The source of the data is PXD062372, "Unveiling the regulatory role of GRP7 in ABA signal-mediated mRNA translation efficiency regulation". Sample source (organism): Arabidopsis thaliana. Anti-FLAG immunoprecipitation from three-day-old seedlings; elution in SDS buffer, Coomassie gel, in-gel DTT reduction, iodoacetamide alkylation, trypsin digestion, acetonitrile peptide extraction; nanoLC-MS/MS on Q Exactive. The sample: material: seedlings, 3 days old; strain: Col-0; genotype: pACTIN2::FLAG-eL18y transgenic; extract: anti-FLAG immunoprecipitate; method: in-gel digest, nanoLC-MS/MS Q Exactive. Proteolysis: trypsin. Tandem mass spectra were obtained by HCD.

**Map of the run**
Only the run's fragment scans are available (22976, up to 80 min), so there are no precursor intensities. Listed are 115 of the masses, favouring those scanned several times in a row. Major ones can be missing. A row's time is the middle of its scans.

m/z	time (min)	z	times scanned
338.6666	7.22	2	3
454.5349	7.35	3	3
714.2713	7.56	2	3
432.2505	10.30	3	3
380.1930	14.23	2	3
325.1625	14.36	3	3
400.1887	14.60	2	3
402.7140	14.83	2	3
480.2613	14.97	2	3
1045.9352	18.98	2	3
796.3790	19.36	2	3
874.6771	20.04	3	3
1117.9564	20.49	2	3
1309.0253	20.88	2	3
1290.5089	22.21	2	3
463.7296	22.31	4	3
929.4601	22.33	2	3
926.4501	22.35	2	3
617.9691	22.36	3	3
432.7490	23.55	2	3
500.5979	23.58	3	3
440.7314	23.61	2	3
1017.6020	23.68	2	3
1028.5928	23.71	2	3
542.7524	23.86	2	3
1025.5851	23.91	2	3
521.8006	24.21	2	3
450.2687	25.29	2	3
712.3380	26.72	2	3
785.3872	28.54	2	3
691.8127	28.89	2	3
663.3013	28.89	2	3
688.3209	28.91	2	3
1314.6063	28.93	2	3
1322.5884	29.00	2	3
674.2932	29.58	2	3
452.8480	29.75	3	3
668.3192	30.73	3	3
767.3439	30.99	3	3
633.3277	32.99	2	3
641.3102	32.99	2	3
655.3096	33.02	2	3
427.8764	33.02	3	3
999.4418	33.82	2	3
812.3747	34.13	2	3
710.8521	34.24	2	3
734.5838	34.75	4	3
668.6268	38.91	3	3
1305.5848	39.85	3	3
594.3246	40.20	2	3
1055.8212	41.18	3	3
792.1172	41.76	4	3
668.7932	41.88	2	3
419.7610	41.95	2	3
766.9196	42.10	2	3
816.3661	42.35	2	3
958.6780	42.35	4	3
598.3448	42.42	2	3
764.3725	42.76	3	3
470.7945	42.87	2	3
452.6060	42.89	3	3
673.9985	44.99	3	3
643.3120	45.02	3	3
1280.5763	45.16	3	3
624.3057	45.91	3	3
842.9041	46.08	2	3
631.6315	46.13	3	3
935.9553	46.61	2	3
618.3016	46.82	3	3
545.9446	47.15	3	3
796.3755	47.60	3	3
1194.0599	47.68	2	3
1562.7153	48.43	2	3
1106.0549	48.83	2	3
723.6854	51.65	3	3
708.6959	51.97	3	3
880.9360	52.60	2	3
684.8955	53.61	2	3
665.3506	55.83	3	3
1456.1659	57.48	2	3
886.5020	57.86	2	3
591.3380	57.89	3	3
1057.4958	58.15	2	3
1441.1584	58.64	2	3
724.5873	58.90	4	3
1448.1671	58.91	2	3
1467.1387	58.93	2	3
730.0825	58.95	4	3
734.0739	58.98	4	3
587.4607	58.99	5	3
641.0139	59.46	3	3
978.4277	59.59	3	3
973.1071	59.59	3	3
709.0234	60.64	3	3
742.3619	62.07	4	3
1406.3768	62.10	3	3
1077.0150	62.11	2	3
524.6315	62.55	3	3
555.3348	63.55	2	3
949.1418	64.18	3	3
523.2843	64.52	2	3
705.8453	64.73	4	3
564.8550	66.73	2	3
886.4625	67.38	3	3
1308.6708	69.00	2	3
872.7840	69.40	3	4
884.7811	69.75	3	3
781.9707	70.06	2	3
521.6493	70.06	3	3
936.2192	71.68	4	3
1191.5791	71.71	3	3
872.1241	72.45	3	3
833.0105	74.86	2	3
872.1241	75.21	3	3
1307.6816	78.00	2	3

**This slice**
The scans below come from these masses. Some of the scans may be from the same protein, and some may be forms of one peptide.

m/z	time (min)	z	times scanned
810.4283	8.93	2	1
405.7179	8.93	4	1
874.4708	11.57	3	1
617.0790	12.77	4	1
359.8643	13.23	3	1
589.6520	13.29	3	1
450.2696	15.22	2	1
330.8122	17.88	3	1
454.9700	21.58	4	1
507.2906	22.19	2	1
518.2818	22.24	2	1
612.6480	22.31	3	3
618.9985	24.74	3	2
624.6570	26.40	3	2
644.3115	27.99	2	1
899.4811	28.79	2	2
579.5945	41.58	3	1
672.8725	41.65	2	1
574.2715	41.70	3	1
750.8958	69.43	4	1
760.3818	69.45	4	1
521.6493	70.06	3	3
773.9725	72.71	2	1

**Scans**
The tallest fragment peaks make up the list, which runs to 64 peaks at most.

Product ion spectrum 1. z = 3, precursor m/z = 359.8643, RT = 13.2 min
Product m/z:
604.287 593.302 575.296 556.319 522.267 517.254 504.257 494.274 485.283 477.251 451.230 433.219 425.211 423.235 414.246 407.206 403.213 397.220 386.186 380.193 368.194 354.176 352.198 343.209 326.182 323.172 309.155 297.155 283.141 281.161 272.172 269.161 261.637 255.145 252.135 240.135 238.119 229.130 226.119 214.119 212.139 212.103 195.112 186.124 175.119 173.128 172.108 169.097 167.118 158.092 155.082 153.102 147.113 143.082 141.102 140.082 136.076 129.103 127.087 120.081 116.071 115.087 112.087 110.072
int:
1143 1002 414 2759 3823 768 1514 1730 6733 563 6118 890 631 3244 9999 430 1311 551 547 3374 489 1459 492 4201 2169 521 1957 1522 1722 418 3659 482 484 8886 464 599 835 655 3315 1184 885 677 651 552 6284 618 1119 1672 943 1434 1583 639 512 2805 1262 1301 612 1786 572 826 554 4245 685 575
Peak identities: 414.246 is y(4), 255.145 is y(2)-NH3, 485.283 is y(5), 175.119 is y(1), 451.230 is b(6), 115.087 is int AA-CO, 343.209 is y(3), 522.267 is b(7), 272.172 is y(2), 380.193 is b(5), 226.119 is b(3), 423.235 is a(6), 143.082 is int AA, 556.319 is y(6), 326.182 is y(3)-NH3, 494.274 is a(7), 283.141 is int AGPG, 169.097 is b(2), 155.082 is int GP, 297.155 is int PGAA, 504.257 is b(7)-H2O, 158.092 is y(1)-NH3, 141.102 is a(2), 214.119 is int AAA, 172.108 is y(3)^2, 593.302 is b(8), 433.219 is b(6)-H2O, 112.087 is immonium R-NH3, 212.103 is int GPG, 240.135 is int AAP, 127.087 is int GP-CO, 397.220 is y(4)-NH3, 323.172 is b(4), 352.198 is a(5), 368.194 is int PGAAA, 575.296 is b(8)-H2O
Proposed peptide: PAGPGAAAAAAPR
Match confidence: 99%
From: Small ribosomal subunit protein eS26z (RPS26B, Q8LPJ7)

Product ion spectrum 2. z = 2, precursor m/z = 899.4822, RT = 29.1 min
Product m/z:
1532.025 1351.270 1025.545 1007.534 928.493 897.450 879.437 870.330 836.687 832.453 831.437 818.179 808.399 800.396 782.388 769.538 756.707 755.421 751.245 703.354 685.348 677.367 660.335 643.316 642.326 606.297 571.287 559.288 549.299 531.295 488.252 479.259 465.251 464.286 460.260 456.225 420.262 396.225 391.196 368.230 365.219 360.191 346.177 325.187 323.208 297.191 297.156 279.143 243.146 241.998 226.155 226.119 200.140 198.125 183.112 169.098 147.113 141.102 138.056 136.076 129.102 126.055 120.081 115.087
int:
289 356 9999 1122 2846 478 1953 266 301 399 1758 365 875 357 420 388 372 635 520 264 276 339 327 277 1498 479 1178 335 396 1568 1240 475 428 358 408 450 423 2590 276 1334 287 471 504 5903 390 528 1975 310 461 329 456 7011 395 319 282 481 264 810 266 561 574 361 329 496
Peak identities: 1025.545 is y(9), 226.119 is int PQ, 325.187 is int PQV, 928.493 is y(8), 396.225 is b(4), 297.156 is b(3), 831.437 is y(7), 531.295 is a(5), 642.326 is b(6)-H2O, 368.230 is a(4), 488.252 is int PQVY, 1007.534 is y(9)-H2O, 141.102 is a(2), 129.102 is y(1)-H2O, 136.076 is immonium Y, 169.098 is b(2), 606.297 is y(5), 226.155 is int PK, 420.262 is int PPPK, 200.140 is y(2)-H2O, 323.208 is int PPK, 677.367 is int PPPKEQ, 559.288 is b(5), 660.335 is b(6), 198.125 is int PQ-CO, 279.143 is b(3)-H2O, 643.316 is b(6)-NH3, 391.196 is int QVY, 147.113 is y(1)
Proposed peptide: APQVYTIPPPKEQMAK
Match confidence: 99%

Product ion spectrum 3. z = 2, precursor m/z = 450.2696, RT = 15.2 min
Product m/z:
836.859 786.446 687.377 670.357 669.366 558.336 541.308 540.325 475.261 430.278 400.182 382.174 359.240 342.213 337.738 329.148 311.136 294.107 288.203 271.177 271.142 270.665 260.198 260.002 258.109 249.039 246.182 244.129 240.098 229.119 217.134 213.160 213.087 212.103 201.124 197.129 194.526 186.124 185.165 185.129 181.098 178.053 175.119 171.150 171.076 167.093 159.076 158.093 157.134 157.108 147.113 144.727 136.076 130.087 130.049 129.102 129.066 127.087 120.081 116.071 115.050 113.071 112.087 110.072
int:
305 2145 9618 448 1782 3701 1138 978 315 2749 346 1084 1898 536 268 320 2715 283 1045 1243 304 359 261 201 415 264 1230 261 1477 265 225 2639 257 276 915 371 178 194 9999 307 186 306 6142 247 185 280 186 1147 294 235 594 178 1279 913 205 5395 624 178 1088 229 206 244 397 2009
Peak identities: 185.165 is a(2), 687.377 is y(6), 175.119 is y(1), 558.336 is y(5), 430.278 is y(4), 311.136 is int EQA-H2O, 213.160 is b(2), 786.446 is y(7), 359.240 is y(3), 669.366 is y(6)-H2O, 240.098 is int EQ-H2O, 271.177 is y(2)-NH3, 158.093 is y(1)-NH3, 288.203 is y(2), 201.124 is int VE-CO, 342.213 is y(3)-NH3, 670.357 is y(6)-NH3, 258.109 is int EQ, 112.087 is immonium R-NH3, 400.182 is int EQAA, 329.148 is int EQA, 185.129 is int AI, 271.142 is int QAA, 157.134 is int AI-CO, 229.119 is int VE, 157.108 is y(1)-H2O
Proposed peptide: IVEQAAIR
Match confidence: 99%
From: Small ribosomal subunit protein eS26x (RPS26C, Q9LYK9) (or a close relative)

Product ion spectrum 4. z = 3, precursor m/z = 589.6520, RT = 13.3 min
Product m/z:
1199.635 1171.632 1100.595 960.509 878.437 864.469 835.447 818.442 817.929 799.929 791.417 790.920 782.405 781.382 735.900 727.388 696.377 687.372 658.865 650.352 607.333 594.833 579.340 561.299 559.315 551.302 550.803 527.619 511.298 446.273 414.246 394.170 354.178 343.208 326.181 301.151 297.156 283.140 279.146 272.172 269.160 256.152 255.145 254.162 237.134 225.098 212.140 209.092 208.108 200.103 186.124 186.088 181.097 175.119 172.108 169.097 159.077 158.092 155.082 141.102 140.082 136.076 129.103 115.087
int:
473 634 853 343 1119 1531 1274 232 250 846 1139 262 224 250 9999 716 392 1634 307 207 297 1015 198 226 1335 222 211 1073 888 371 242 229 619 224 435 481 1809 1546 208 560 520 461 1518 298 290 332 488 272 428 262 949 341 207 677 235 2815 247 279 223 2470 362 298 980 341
Peak identities: 735.900 is y(16)^2, 169.097 is b(2), 141.102 is a(2), 297.156 is b(3), 687.372 is y(15)^2, 283.140 is int QPG, 864.469 is y(10), 255.145 is y(2)-NH3, 559.315 is y(12)^2, 835.447 is y(18)^2, 791.417 is y(17)-NH3^2, 594.833 is y(13)^2, 511.298 is y(5), 1100.595 is y(12)-NH3, 799.929 is y(17)^2, 727.388 is y(16)-NH3^2, 175.119 is y(1), 1171.632 is y(13)-NH3, 354.178 is int AQPG, 272.172 is y(2), 269.160 is a(3), 256.152 is y(5)^2, 326.181 is y(3)-NH3, 696.377 is y(8), 186.088 is int GQ, 658.865 is y(14)^2, 254.162 is y(2)-H2O, 607.333 is int PGQAPR, 158.092 is y(1)-NH3, 200.103 is int AQ, 414.246 is y(4), 172.108 is y(3)^2, 343.208 is y(3), 155.082 is int PG, 551.302 is y(12)-NH3^2+i, 550.803 is y(12)-NH3^2, 279.146 is b(3)-H2O, 650.352 is y(14)-NH3^2
Proposed peptide: PAQPGQAPRPAGGAPAAPR
Match confidence: 99%
From: Small ribosomal subunit protein eS26x (RPS26C, Q9LYK9)

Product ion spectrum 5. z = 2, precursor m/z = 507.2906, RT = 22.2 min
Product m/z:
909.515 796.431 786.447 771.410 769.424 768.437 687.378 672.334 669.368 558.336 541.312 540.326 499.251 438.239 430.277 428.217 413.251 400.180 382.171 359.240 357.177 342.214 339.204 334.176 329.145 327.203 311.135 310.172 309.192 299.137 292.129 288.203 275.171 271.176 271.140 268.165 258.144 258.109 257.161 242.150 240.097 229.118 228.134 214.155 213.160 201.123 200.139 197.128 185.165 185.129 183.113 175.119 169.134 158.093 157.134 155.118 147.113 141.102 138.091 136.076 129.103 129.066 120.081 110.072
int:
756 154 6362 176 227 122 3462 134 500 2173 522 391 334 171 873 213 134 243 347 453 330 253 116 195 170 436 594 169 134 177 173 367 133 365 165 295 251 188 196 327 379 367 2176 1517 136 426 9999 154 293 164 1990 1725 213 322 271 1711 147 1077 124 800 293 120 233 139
Compared with scan 3, the neutral mass is about 114.04 Da heavier. Shared peaks include scan 3's y(1), y(2), y(3), y(4), y(5), y(6) and y(7). Moved by the same mass: that scan's b(2) to 327.203 (b(3) here).
Peak identities: 200.139 is a(2), 786.447 is y(7), 687.378 is y(6), 228.134 is b(2), 558.336 is y(5), 175.119 is y(1), 430.277 is y(4), 311.135 is int EQA-H2O, 541.312 is y(5)-NH3, 669.368 is y(6)-H2O, 359.240 is y(3), 327.203 is b(3), 201.123 is int VE-CO, 240.097 is int EQ-H2O, 229.118 is int VE, 288.203 is y(2), 271.176 is y(2)-NH3, 357.177 is int VEQ, 158.093 is y(1)-NH3, 185.165 is int IV-CO, 157.134 is int AI-CO, 342.214 is y(3)-NH3, 400.180 is int EQAA, 769.424 is y(7)-NH3, 428.217 is int VEQA, 258.109 is int EQ, 438.239 is b(4)-H2O, 329.145 is int EQA, 310.172 is b(3)-NH3, 271.140 is int QAA, 185.129 is int AI, 213.160 is int IV, 309.192 is b(3)-H2O, 413.251 is y(4)-NH3, 768.437 is y(7)-H2O
Proposed peptide: NIVEQAAIR
Match confidence: 99%
From: Small ribosomal subunit protein eS26x (RPS26C, Q9LYK9) (or a close relative)

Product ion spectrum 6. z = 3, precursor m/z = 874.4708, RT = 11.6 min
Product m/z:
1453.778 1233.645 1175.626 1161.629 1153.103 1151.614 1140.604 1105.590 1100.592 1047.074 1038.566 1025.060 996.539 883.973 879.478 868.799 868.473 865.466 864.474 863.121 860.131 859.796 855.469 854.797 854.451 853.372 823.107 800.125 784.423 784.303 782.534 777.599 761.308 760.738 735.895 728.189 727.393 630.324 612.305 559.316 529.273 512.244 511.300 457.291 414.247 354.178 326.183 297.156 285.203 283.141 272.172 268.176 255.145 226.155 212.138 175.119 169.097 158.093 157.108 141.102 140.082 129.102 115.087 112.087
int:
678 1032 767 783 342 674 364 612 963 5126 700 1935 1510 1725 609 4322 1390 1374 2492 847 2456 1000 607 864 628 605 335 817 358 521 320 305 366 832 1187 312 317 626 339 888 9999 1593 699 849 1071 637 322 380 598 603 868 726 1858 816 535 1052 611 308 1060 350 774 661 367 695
Relative to scan 4, this peptide measures about 854.46 Da heavier. The peaks in common include that scan's y(1), y(2), y(5), y(10), y(12)^2 and y(16)^2. Moved by the same mass: that scan's b(3) to 1151.614 (b(10) here).
Peak identities: 529.273 is b(4), 1047.074 is y(22)^2, 868.799 is p-NH3^3, 864.474 is y(10), 255.145 is y(2)-NH3, 883.973 is y(19)^2, 512.244 is b(4)-NH3, 868.473 is p-H2O^3, 735.895 is y(16)^2, 414.247 is b(3), 157.108 is y(1)-H2O, 175.119 is y(1), 1100.592 is y(12)-NH3, 559.316 is y(12)^2, 272.172 is y(2), 226.155 is int PK, 1175.626 is b(24)^2, 268.176 is b(2)-NH3, 1038.566 is y(22)-NH3^2, 511.300 is y(5), 112.087 is immonium R-NH3, 1453.778 is y(16)-NH3, 1151.614 is b(10), 354.178 is int AQPG, 630.324 is b(5), 169.097 is int PA, 879.478 is b(16)^2, 855.469 is b(7), 283.141 is int QPG, 285.203 is b(2), 297.156 is int PAQ, 141.102 is int PA-CO, 612.305 is b(5)-H2O, 326.183 is y(3)-NH3, 727.393 is y(16)-NH3^2, 158.093 is y(1)-NH3
Proposed peptide: RKEDTPKPAQPGQAPRPAGGAPAAPR
Match confidence: 90%
From: Small ribosomal subunit protein eS26x (RPS26C, Q9LYK9)

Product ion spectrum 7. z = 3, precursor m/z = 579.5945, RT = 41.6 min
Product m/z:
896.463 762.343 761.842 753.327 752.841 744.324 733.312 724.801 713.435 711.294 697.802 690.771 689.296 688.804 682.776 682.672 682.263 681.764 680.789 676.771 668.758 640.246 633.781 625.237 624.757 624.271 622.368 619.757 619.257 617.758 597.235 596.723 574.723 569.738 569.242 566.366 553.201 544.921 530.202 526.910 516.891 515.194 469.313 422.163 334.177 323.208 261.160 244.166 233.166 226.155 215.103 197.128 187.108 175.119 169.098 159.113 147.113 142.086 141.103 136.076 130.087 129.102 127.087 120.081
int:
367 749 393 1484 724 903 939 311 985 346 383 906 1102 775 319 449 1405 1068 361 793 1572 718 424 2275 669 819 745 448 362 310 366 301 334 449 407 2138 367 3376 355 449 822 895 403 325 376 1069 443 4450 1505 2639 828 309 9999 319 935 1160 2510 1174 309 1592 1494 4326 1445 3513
Peak identities: 187.108 is a(2), 244.166 is y(2), 129.102 is y(1)-H2O, 226.155 is y(2)-H2O, 147.113 is y(1), 136.076 is immonium Y, 130.087 is y(1)-NH3, 753.327 is y(13)-NH3^2, 689.296 is y(12)-NH3^2, 215.103 is b(2), 688.804 is y(12)-H2O^2, 752.841 is y(13)-H2O^2, 761.842 is y(13)^2
Proposed peptide: DVQEASVYEGYTLPK + a calcium ion in place of two protons (+37.947 Da) (site open)
Match confidence: 35%
Alternatives: other - 65%
From: Small ribosomal subunit protein eS26x (RPS26C, Q9LYK9) (or a close relative), if the peptide is right

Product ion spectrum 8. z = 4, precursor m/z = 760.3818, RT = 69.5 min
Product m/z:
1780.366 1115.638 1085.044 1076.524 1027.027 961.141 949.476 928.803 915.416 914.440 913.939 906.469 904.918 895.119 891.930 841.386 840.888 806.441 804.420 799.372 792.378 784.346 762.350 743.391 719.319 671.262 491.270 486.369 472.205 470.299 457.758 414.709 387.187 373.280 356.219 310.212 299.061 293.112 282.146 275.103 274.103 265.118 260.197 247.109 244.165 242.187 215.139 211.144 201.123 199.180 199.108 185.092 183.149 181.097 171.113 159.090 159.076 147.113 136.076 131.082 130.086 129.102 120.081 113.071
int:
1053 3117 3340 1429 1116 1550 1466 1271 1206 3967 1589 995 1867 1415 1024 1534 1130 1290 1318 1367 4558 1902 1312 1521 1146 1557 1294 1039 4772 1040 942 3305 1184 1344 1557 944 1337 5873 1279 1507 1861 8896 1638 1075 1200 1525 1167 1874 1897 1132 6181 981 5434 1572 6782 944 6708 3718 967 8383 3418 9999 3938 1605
Peak identities: 129.102 is y(1)-H2O, 131.082 is a(2), 159.076 is b(2), 472.205 is int PTTGD, 792.378 is y(14)^2, 147.113 is y(1), 130.086 is y(1)-NH3, 274.103 is int TGD, 260.197 is y(2), 913.939 is y(17)^2, 242.187 is y(2)-H2O, 373.280 is y(3), 491.270 is y(8)^2, 387.187 is int SPTT, 1027.027 is y(19)^2, 470.299 is int IKDI, 486.369 is y(4)
Proposed peptide: ASPTTGDIKDILGSVGAETEDSQIELLLK + a calcium ion in place of two protons (+37.947 Da) (site open)
Match confidence: 40%
Alternatives: other - 60%
From: hypothetical protein (AT9943_LOCUS7855, A0A5S9X1S0), if the peptide is right

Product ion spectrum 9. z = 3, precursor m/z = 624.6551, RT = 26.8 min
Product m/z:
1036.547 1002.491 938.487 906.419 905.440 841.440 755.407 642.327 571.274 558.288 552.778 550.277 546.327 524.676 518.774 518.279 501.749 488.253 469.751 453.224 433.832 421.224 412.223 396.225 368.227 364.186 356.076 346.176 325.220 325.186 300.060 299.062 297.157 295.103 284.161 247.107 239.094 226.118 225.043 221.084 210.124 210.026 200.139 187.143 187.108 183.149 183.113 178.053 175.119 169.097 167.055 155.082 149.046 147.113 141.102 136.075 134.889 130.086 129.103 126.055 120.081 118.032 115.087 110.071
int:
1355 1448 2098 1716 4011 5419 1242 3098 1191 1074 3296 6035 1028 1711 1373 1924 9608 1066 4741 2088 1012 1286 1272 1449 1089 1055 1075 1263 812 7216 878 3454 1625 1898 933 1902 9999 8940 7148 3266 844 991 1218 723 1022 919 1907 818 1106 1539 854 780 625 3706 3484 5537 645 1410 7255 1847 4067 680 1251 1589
Peak identities: 501.749 is y(8)^2, 129.103 is y(1)-H2O, 325.186 is int PQV, 550.277 is y(9)^2, 136.075 is immonium Y, 841.440 is y(7)-CH4SO, 469.751 is y(8)-CH4SO^2, 905.440 is y(7), 147.113 is y(1), 141.102 is a(2), 642.327 is b(6)-H2O, 453.224 is y(7)^2, 518.279 is y(9)-CH4SO^2, 297.157 is b(3), 169.097 is b(2), 396.225 is b(4), 1002.491 is y(8), 130.086 is y(1)-NH3, 421.224 is y(7)-CH4SO^2, 346.176 is int VYT-H2O, 755.407 is b(7)-H2O, 200.139 is y(2)-H2O, 368.227 is a(4), 558.288 is y(5)-CH4SO, 488.253 is int PQVY, 364.186 is int VYT
Proposed peptide: APQVYTIPPPK[Carboxymethyl]EQM[Oxidation]AK
Match confidence: 35%
Alternatives: other - 65%

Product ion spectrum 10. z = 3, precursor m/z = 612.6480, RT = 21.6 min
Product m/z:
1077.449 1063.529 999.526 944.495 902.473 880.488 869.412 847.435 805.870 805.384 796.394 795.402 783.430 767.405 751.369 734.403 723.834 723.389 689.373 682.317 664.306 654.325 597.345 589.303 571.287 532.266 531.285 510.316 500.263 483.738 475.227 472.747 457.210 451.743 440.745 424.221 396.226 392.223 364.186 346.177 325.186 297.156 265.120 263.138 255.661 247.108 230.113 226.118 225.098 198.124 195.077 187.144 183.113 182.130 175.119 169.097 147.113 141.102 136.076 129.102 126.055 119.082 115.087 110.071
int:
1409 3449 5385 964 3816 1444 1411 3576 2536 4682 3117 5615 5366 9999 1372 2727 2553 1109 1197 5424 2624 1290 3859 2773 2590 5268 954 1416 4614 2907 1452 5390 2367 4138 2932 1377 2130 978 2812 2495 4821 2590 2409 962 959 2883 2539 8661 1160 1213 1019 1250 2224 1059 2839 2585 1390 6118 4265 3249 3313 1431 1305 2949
Peak identities: no ion series assigned
Proposed peptide: unassigned

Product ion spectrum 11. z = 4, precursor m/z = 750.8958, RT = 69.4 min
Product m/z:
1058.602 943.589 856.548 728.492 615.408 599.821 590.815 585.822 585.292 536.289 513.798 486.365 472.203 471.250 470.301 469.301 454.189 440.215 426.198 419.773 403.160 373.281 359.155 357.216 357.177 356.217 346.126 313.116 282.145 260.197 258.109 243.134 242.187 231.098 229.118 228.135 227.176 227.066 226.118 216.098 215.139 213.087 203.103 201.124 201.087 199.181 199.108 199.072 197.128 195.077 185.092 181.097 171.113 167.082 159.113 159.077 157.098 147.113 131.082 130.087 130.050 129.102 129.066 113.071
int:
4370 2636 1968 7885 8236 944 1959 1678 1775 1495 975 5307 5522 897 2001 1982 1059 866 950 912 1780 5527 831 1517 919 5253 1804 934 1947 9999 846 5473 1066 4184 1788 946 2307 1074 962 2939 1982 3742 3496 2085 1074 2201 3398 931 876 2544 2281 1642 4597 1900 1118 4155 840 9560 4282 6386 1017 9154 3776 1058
Peak identities: 260.197 is y(2), 147.113 is y(1), 129.102 is y(1)-H2O, 615.408 is y(5), 728.492 is y(6), 130.087 is y(1)-NH3, 373.281 is y(3), 472.203 is int PTTGD, 243.134 is int IE, 486.365 is y(4), 356.217 is int IEL, 171.113 is int LG, 1058.602 is y(9), 131.082 is a(2), 231.098 is int ET, 159.077 is b(2), 129.066 is int GA, 213.087 is int ET-H2O, 203.103 is int TT, 199.108 is int PT, 216.098 is int SQ, 943.589 is y(8), 227.176 is int IL, 185.092 is int SP, 199.181 is int IL-CO, 201.124 is int DI-CO, 470.301 is int IKDI, 215.139 is int IE-CO, 469.301 is int IELL, 856.548 is y(7), 167.082 is int SP-H2O, 346.126 is int TED, 229.118 is int DI, 585.292 is int PTTGDI, 585.822 is y(10)-NH3^2, 181.097 is int PT-H2O, 357.216 is int DIK, 201.087 is int AE, 242.187 is y(2)-H2O, 228.135 is a(3), 357.177 is b(4), 419.773 is y(7)-H2O^2, 440.215 is b(5)-H2O, 258.109 is int GAE, 157.098 is int VG, 359.155 is int GAET
Proposed peptide: ASPTTGDIKDILGSVGAETEDSQIELLLK
Match confidence: 90%
From: hypothetical protein (AT9943_LOCUS7855, A0A5S9X1S0)

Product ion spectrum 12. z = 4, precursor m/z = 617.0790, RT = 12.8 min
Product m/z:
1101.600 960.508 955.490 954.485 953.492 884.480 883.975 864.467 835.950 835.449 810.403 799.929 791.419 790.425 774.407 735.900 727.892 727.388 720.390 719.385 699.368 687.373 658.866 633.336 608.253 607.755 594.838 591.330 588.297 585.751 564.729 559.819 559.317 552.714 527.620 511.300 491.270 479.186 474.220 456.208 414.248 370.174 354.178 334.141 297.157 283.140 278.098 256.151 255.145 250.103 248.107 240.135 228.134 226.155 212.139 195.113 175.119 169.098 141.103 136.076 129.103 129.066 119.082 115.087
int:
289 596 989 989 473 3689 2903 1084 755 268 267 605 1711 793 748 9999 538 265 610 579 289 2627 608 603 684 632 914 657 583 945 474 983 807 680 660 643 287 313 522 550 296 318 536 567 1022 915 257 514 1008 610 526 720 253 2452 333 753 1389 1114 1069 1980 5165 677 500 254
Relative to scan 6, the neutral mass is about 156.10 Da lighter. Shared peaks include that scan's y(1), y(5), y(10), y(12)^2, y(16)^2 and y(19)^2. Shifted by that mass: scan 6's b(5) to 474.220 (b(4) here), b(7) to 699.368 (b(6) here).
Peak identities: 735.900 is y(16)^2, 884.480 is y(19)^2+i, 883.975 is y(19)^2, 687.373 is y(15)^2, 226.155 is int PK, 791.419 is y(17)-NH3^2, 175.119 is y(1), 169.098 is int PA, 864.467 is y(10), 141.103 is int PA-CO, 297.157 is int PAQ, 255.145 is y(2)-NH3, 559.819 is y(12)^2+i, 283.140 is int QPG, 594.838 is y(13)^2, 559.317 is y(12)^2, 240.135 is b(2)-H2O, 129.066 is int AG, 511.300 is y(5), 658.866 is y(14)^2, 799.929 is y(17)^2, 456.208 is b(4)-H2O, 354.178 is int AQPG, 474.220 is b(4), 256.151 is y(5)^2, 414.248 is y(4), 699.368 is b(6), 835.449 is y(18)^2, 727.388 is y(16)-NH3^2
Proposed peptide: KEDTPKPAQPGQAPRPAGGAPAAPR
Match confidence: 99%
From: Small ribosomal subunit protein eS26x (RPS26C, Q9LYK9)

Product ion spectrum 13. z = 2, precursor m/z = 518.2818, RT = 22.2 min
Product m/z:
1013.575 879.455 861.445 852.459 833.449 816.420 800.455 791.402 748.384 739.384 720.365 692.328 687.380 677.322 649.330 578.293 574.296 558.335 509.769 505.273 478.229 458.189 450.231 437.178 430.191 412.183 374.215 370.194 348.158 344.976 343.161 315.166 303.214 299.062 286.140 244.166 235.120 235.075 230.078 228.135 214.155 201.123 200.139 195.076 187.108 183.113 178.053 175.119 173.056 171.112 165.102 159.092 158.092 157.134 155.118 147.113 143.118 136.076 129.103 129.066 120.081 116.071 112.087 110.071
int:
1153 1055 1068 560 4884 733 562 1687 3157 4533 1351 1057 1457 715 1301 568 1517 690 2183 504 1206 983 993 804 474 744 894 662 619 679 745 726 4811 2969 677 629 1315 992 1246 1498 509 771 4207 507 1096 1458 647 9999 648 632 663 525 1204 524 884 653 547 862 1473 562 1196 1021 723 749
Compared with scan 5, the neutral mass is about 21.98 Da heavier. Shared peaks include scan 5's b(2), y(1) and y(5).
Peak identities: 175.119 is y(1), 833.449 is a(8), 200.139 is a(2), 509.769 is p-NH3^2, 791.402 is y(7)-NH3, 228.135 is b(2), 649.330 is a(6), 478.229 is b(4), 158.092 is y(1)-NH3, 861.445 is b(8), 692.328 is y(6)-NH3, 450.231 is a(4), 112.087 is immonium R-NH3, 677.322 is b(6), 558.335 is y(5)
Proposed peptide: NIVEQAAIR, carrying a sodium ion in place of a proton (+21.982 Da) at an undetermined site
Match confidence: 90%
From: Small ribosomal subunit protein eS26x (RPS26C, Q9LYK9) (or a close relative)

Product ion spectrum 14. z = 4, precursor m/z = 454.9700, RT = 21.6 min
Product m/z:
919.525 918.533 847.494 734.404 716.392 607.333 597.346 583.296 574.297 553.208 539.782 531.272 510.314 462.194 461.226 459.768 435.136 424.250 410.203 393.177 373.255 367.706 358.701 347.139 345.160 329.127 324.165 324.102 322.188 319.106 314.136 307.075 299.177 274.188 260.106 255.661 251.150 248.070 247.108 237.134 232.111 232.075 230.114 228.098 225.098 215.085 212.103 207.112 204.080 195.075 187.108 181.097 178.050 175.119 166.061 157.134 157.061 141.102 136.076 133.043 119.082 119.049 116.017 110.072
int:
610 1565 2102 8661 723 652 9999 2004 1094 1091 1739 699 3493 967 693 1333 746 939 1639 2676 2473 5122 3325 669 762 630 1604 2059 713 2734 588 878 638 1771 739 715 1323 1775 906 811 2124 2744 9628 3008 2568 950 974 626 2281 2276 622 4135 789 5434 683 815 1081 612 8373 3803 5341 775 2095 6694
Peak identities: 597.346 is y(5), 230.114 is b(2), 734.404 is y(6), 136.076 is immonium Y, 110.072 is immonium H, 175.119 is y(1), 367.706 is y(6)^2, 133.043 is immonium C(cam), 510.314 is y(4), 358.701 is y(6)-H2O^2, 232.075 is int C[Carbamidomethyl]A, 319.106 is int SC[Carbamidomethyl]A, 393.177 is b(3), 225.098 is int HS, 373.255 is y(3), 204.080 is int C[Carbamidomethyl]A-CO, 232.111 is int C[Carbamidomethyl]V-CO, 847.494 is y(7), 324.102 is int YC[Carbamidomethyl], 583.296 is y(10)^2, 248.070 is int SC[Carbamidomethyl], 274.188 is y(2), 539.782 is y(9)^2, 324.165 is int SHV, 918.533 is y(8), 459.768 is y(8)^2, 251.150 is int IH, 574.297 is y(10)-H2O^2, 553.208 is b(4), 212.103 is b(2)-H2O, 424.250 is y(7)^2, 237.134 is int HV, 345.160 is int C[Carbamidomethyl]AI, 260.106 is int C[Carbamidomethyl]V, 716.392 is y(6)-H2O, 255.661 is y(4)^2, 322.188 is int AIH, 531.272 is y(9)-NH3^2, 461.226 is int HSHV, 347.139 is int C[Carbamidomethyl]VS, 299.177 is y(5)^2, 329.127 is int C[Carbamidomethyl]VS-H2O, 187.108 is int VS
Proposed peptide: TQYC[Carbamidomethyl]VSC[Carbamidomethyl]AIHSHVVR
Match confidence: 99%
From: Small ribosomal subunit protein eS26x (RPS26C, Q9LYK9) (or a close relative)

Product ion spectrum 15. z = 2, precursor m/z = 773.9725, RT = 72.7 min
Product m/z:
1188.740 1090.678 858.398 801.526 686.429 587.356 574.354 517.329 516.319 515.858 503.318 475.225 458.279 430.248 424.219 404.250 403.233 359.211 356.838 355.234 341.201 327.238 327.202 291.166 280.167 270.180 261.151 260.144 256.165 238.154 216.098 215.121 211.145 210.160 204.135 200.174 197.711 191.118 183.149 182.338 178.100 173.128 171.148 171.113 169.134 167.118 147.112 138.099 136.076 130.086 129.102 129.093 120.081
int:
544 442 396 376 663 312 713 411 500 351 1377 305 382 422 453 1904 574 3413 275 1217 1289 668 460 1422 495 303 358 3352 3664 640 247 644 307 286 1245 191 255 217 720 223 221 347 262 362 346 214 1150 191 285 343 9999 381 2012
Peak identities: 129.102 is y(1)-H2O, 359.211 is b(3), 260.144 is b(2), 120.081 is immonium F, 404.250 is y(4), 291.166 is y(3), 503.318 is y(5), 341.201 is b(3)-H2O, 204.135 is y(2), 147.112 is y(1), 574.354 is y(6), 327.238 is int KVV, 403.233 is int AAFL, 1188.740 is y(12), 458.279 is b(4), 130.086 is y(1)-NH3, 270.180 is int VVA
Proposed peptide: MKVVAAFLLAVLSGK
Match confidence: 99%
From: hypothetical protein (AT9943_LOCUS7855, A0A5S9X1S0)

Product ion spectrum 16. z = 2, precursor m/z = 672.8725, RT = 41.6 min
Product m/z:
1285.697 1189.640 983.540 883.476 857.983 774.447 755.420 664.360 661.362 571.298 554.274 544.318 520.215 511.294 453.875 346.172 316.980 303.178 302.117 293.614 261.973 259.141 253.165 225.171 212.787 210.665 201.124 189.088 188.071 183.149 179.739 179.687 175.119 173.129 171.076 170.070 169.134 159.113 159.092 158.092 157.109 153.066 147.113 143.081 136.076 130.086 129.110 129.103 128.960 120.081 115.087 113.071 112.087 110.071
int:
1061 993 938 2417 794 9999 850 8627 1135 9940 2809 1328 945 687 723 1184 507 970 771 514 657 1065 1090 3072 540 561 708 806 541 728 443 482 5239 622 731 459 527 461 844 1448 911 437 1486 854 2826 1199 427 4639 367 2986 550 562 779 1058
Peak identities: no ion series assigned
Proposed peptide: not identified

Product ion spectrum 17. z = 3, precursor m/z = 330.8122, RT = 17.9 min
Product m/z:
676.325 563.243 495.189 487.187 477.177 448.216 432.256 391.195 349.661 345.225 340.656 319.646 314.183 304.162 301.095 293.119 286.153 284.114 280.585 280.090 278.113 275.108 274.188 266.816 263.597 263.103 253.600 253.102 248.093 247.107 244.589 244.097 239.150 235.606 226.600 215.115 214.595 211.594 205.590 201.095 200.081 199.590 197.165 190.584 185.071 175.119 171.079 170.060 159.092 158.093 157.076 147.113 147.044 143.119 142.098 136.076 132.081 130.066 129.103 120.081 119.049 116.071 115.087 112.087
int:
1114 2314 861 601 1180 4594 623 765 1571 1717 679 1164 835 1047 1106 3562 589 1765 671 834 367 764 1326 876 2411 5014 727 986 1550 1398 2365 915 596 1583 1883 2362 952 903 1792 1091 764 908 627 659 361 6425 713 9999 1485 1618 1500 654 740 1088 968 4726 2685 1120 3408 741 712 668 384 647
Peak identities: 175.119 is y(1), 136.076 is immonium Y, 293.119 is y(5)^2, 284.114 is y(5)-H2O^2, 345.225 is y(3), 158.093 is y(1)-NH3, 349.661 is y(6)^2, 274.188 is y(2), 340.656 is y(6)-H2O^2, 112.087 is immonium R-NH3, 432.256 is y(4)
Proposed peptide: EYIDSAVR with a calcium ion in place of two protons (+37.947 Da) (unlocalised)
Match confidence: 90%
From: Small ribosomal subunit protein uS3y (RPS3B, Q9M339)

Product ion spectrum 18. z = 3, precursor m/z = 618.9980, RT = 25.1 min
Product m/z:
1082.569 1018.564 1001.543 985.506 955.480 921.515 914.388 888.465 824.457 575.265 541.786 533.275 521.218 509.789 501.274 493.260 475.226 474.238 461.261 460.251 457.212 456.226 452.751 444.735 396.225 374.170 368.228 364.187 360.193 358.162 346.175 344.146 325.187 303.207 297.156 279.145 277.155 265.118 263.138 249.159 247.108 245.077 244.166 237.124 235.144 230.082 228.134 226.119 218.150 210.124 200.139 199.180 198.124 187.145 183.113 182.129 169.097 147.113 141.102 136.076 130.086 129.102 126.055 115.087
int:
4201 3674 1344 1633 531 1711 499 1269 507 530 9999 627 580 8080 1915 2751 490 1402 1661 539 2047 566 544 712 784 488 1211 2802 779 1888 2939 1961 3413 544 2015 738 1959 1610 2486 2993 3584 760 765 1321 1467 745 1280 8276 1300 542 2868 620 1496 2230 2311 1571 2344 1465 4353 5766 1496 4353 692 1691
Peak identities: 541.786 is y(9)^2, 136.076 is immonium Y, 129.102 is y(1)-H2O, 141.102 is a(2), 1082.569 is y(9), 325.187 is int PQV, 346.175 is int VYT-H2O, 200.139 is y(2)-H2O, 364.187 is int VYT, 493.260 is y(8)^2, 169.097 is b(2), 297.156 is b(3), 985.506 is y(8), 130.086 is y(1)-NH3, 147.113 is y(1), 218.150 is y(2), 888.465 is y(7), 368.228 is a(4), 396.225 is b(4), 279.145 is b(3)-H2O, 444.735 is y(7)^2, 533.275 is y(9)-NH3^2
Proposed peptide: APQVYTIPPPKE[Carbamidomethyl]QMAK
Match confidence: 40%
Alternatives: APQVYTIPPPKEQM[Carbamidomethyl]AK - 15%; APQVYTIPPPK[Carbamidomethyl]EQMAK - 15%; other - 30%

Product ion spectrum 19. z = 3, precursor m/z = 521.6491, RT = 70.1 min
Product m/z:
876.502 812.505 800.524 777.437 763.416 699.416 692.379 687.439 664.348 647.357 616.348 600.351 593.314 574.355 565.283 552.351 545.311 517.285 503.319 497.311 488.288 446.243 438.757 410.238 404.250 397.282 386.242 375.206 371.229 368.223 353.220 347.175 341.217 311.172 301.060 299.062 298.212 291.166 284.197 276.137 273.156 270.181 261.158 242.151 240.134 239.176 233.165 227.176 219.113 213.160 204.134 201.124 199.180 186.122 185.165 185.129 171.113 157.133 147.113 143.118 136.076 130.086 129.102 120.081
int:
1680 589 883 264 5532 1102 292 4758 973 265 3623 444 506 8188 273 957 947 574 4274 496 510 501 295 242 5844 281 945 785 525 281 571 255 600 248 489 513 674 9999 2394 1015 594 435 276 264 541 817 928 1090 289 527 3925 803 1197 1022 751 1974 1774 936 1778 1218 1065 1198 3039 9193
Relative to scan 15, this peptide measures about 16.00 Da heavier. Shared peaks include scan 15's y(1), y(2), y(3), y(4), y(5) and y(6). Moved by the same mass: scan 15's b(2) to 276.137, b(3) to 375.206.
Peak identities: 291.166 is y(3), 120.081 is immonium F, 574.355 is y(6), 404.250 is y(4), 763.416 is b(7), 687.439 is y(7), 503.319 is y(5), 204.134 is y(2), 616.348 is b(6), 129.102 is y(1)-H2O, 284.197 is int LAV, 185.129 is int LA, 147.113 is y(1), 171.113 is int VA, 876.502 is b(8), 143.118 is int VA-CO, 130.086 is y(1)-NH3, 199.180 is int LL-CO, 699.416 is b(7)-CH4SO, 227.176 is int LL, 186.122 is y(2)-H2O, 276.137 is b(2), 552.351 is b(6)-CH4SO, 545.311 is b(5), 386.242 is y(4)-H2O, 157.133 is int LA-CO, 233.165 is int FL-CO, 800.524 is y(8), 201.124 is int LS, 375.206 is b(3), 185.165 is int VL-CO, 298.212 is int LLA, 341.217 is int VVAA, 273.156 is b(5)^2, 812.505 is b(8)-CH4SO, 213.160 is int VL, 371.229 is int AVLS, 270.181 is int VVA, 438.757 is b(8)^2, 219.113 is int AF, 397.282 is int LLAV, 261.158 is int FL, 242.151 is int VAA
Proposed peptide: M[Oxidation]KVVAAFLLAVLSGK
Match confidence: 99%
From: hypothetical protein (AT9943_LOCUS7855, A0A5S9X1S0)

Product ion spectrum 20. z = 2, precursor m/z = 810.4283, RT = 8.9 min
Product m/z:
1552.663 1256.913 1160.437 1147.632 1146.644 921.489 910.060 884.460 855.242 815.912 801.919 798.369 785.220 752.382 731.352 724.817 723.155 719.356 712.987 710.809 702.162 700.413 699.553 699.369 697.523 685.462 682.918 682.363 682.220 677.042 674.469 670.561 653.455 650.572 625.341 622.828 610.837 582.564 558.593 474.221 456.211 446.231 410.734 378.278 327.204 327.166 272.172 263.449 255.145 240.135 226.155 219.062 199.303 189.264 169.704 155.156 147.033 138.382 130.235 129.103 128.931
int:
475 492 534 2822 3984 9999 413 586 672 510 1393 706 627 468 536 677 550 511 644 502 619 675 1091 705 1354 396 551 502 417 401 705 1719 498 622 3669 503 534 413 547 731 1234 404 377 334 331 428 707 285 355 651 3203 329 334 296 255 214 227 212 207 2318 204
Peak identities: 921.489 is y(9), 1146.644 is y(11), 625.341 is y(6), 226.155 is int PK, 801.919 is p-NH3^2, 456.211 is b(4)-H2O, 474.221 is b(4), 272.172 is y(2), 699.369 is b(6), 240.135 is b(2)-H2O, 255.145 is y(2)-NH3, 327.204 is int TPK
Proposed peptide: KEDTPKPAQPGQAPR
Match confidence: 80%
Alternatives: other - 20%
From: Small ribosomal subunit protein eS26x (RPS26C, Q9LYK9), if the peptide is right

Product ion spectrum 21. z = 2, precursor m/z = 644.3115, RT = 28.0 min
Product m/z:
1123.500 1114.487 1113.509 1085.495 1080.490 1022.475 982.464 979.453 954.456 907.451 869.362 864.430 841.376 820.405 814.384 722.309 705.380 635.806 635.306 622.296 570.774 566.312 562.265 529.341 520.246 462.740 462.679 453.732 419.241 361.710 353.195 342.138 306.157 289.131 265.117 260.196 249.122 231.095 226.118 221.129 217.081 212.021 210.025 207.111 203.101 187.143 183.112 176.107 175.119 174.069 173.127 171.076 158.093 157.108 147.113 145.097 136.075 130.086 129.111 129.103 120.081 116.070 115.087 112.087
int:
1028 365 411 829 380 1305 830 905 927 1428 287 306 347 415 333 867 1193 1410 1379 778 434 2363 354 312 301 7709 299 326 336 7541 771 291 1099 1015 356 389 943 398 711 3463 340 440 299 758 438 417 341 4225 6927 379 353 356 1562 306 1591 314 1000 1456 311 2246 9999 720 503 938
Peak identities: 120.081 is immonium F, 462.740 is y(7)^2, 361.710 is y(5)^2, 175.119 is y(1), 221.129 is a(2), 566.312 is y(4), 158.093 is y(1)-NH3, 907.451 is y(7)-NH3, 635.806 is p-NH3^2, 635.306 is p-H2O^2, 1022.475 is y(8)-NH3, 705.380 is y(5)-NH3, 306.157 is y(2), 1123.500 is y(9)-NH3, 289.131 is y(2)-NH3, 249.122 is b(2), 112.087 is immonium R-NH3, 722.309 is b(6), 982.464 is b(8), 353.195 is y(5)-NH3^2, 570.774 is y(9)^2, 820.405 is y(6)-NH3, 1113.509 is b(9), 562.265 is y(9)-NH3^2, 217.081 is int TD, 419.241 is y(3), 453.732 is y(7)-H2O^2, 157.108 is y(1)-H2O, 520.246 is y(8)^2, 869.362 is b(7)
Proposed peptide: FTDSDRFIMR
Match confidence: 99%
From: Small ribosomal subunit protein eS28x (RPS28C, P34789)

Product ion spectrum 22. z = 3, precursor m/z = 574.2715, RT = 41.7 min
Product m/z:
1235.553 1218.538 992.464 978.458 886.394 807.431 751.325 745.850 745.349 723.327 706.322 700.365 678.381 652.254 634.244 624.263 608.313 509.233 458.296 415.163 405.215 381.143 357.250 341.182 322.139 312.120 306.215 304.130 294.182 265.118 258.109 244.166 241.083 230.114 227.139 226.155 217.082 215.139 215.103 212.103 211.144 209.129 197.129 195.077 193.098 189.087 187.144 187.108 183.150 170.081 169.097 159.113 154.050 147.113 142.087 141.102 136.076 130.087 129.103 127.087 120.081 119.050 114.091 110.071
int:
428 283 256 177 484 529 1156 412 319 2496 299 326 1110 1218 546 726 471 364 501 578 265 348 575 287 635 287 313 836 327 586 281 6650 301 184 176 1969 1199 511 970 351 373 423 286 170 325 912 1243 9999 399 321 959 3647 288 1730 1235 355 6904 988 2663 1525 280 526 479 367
Peak identities: 187.108 is a(2), 136.076 is immonium Y, 244.166 is y(2), 129.103 is y(1)-H2O, 723.327 is a(7), 226.155 is y(2)-H2O, 147.113 is y(1), 187.144 is int TL-CO, 652.254 is b(6), 751.325 is b(7), 678.381 is y(6), 130.087 is y(1)-NH3, 215.103 is b(2), 304.130 is int GYT-H2O, 624.263 is a(6), 322.139 is int GYT, 265.118 is int YT, 357.250 is y(3), 634.244 is b(6)-H2O, 807.431 is y(7), 215.139 is int TL, 458.296 is y(4), 745.850 is y(13)-NH3^2+i, 183.150 is int LP-CO, 211.144 is int LP, 745.349 is y(13)-NH3^2, 197.129 is int TL-H2O, 227.139 is y(2)-NH3
Proposed peptide: DVQEASVYEGYTLPK plus a sodium ion in place of a proton (+21.982 Da), site not determined
Match confidence: 90%
From: Small ribosomal subunit protein eS26x (RPS26C, Q9LYK9) (or a close relative)

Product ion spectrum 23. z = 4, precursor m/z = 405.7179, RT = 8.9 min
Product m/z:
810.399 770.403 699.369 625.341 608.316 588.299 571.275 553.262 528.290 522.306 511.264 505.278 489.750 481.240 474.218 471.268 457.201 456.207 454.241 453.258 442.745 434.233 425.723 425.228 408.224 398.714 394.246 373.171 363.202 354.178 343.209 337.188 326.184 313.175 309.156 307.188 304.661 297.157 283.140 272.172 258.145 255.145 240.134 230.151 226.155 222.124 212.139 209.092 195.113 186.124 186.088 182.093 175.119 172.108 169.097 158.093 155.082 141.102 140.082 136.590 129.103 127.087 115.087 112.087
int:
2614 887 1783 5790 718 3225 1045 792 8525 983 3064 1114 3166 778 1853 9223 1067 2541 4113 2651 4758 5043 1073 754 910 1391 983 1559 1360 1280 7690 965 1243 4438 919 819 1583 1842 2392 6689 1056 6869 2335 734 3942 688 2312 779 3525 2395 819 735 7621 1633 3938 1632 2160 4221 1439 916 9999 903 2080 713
Relative to scan 12, this peptide measures about 845.44 Da lighter. Shared peaks include scan 12's b(4), b(6) and y(1). Moved by the same mass, divided by the ion's charge: scan 12's y(12)^2 to 136.590 (y(2)^2 here), y(16)^2 to 313.175 (y(6)^2 here).
Peak identities: 471.268 is y(4), 528.290 is y(5), 343.209 is y(3), 175.119 is y(1), 255.145 is y(2)-NH3, 272.172 is y(2), 625.341 is y(6), 434.233 is b(8)^2, 313.175 is y(6)^2, 141.102 is int PA-CO, 454.241 is y(4)-NH3, 226.155 is int PK, 169.097 is int PA, 489.750 is b(9)-NH3^2, 511.264 is y(5)-NH3, 453.258 is y(4)-H2O, 456.207 is b(4)-H2O, 283.140 is int QPG, 240.134 is b(2)-H2O, 155.082 is int PG, 474.218 is b(4), 297.157 is int PAQ, 699.369 is b(6), 172.108 is y(3)^2, 158.093 is y(1)-NH3, 304.661 is y(6)-NH3^2, 373.171 is b(3), 398.714 is b(7)^2, 354.178 is int AQPG, 326.184 is y(3)-NH3, 425.723 is b(8)-NH3^2, 258.145 is b(2), 571.275 is b(5), 394.246 is int PKPA, 522.306 is int PKPAQ, 136.590 is y(2)^2, 127.087 is int PG-CO, 186.088 is int GQ, 553.262 is b(5)-H2O, 425.228 is b(8)-H2O^2, 230.151 is a(2), 608.316 is y(6)-NH3, 112.087 is immonium R-NH3
Proposed peptide: KEDTPKPAQPGQAPR
Match confidence: 99%
From: Small ribosomal subunit protein eS26x (RPS26C, Q9LYK9)

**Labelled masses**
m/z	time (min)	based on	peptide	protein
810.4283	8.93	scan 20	KEDTPKPAQPGQAPR (uncertain)	RPS26C, if the peptide is right
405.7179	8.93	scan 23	KEDTPKPAQPGQAPR	RPS26C
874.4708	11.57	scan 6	RKEDTPKPAQPGQAPRPAGGAPAAPR	RPS26C
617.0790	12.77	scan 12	KEDTPKPAQPGQAPRPAGGAPAAPR	RPS26C
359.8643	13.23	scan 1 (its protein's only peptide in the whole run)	PAGPGAAAAAAPR	RPS26B (rests on one peptide)
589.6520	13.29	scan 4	PAQPGQAPRPAGGAPAAPR	RPS26C
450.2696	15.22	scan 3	IVEQAAIR	RPS26C (or a close relative)
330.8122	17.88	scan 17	EYIDSAVR plus a calcium ion in place of two protons (+37.947 Da), site not determined	RPS3B
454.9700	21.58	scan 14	TQYC[Carbamidomethyl]VSC[Carbamidomethyl]AIHSHVVR	RPS26C (or a close relative)
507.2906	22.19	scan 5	NIVEQAAIR	RPS26C (or a close relative)
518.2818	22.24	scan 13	NIVEQAAIR with a sodium ion in place of a proton (+21.982 Da); the site is not settled	RPS26C (or a close relative)
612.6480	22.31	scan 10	unknown	-
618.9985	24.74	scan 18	APQVYTIPPPKE[Carbamidomethyl]QMAK (only a guess)	-
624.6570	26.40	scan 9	APQVYTIPPPK[Carboxymethyl]EQM[Oxidation]AK (only a guess)	-
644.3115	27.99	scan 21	FTDSDRFIMR	RPS28C
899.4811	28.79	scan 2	APQVYTIPPPKEQMAK	-
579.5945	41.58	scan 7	DVQEASVYEGYTLPK, carrying a calcium ion in place of two protons (+37.947 Da) at an undetermined site (only a guess)	RPS26C (or a close relative), if the peptide is right
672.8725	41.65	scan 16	unknown	-
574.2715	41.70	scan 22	DVQEASVYEGYTLPK, carrying a sodium ion in place of a proton (+21.982 Da) at an undetermined site	RPS26C (or a close relative)
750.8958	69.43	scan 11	ASPTTGDIKDILGSVGAETEDSQIELLLK	hypothetical protein (A0A5S9X1S0)
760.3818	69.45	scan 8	ASPTTGDIKDILGSVGAETEDSQIELLLK, carrying a calcium ion in place of two protons (+37.947 Da) at an undetermined site (only a guess)	hypothetical protein (A0A5S9X1S0), if the peptide is right
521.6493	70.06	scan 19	M[Oxidation]KVVAAFLLAVLSGK	hypothetical protein (A0A5S9X1S0)
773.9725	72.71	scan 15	MKVVAAFLLAVLSGK	hypothetical protein (A0A5S9X1S0)

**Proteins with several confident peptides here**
- Scans 3, 4, 5, 6, 12, 13, 14, 22 and 23: 8 peptides of Small ribosomal subunit protein eS26x (RPS26C, Q9LYK9). These scans cover residues 43-66, 71-85 and 104-129 of its 130 residues. 4 of the peptides could also come from a close relative. Scans 7 and 20 may belong here too.
- Scans 11, 15 and 19: 2 peptides of hypothetical protein (AT9943_LOCUS7855, A0A5S9X1S0). These scans cover residues 172-215 of its 286 residues. Scan 8 may belong here too.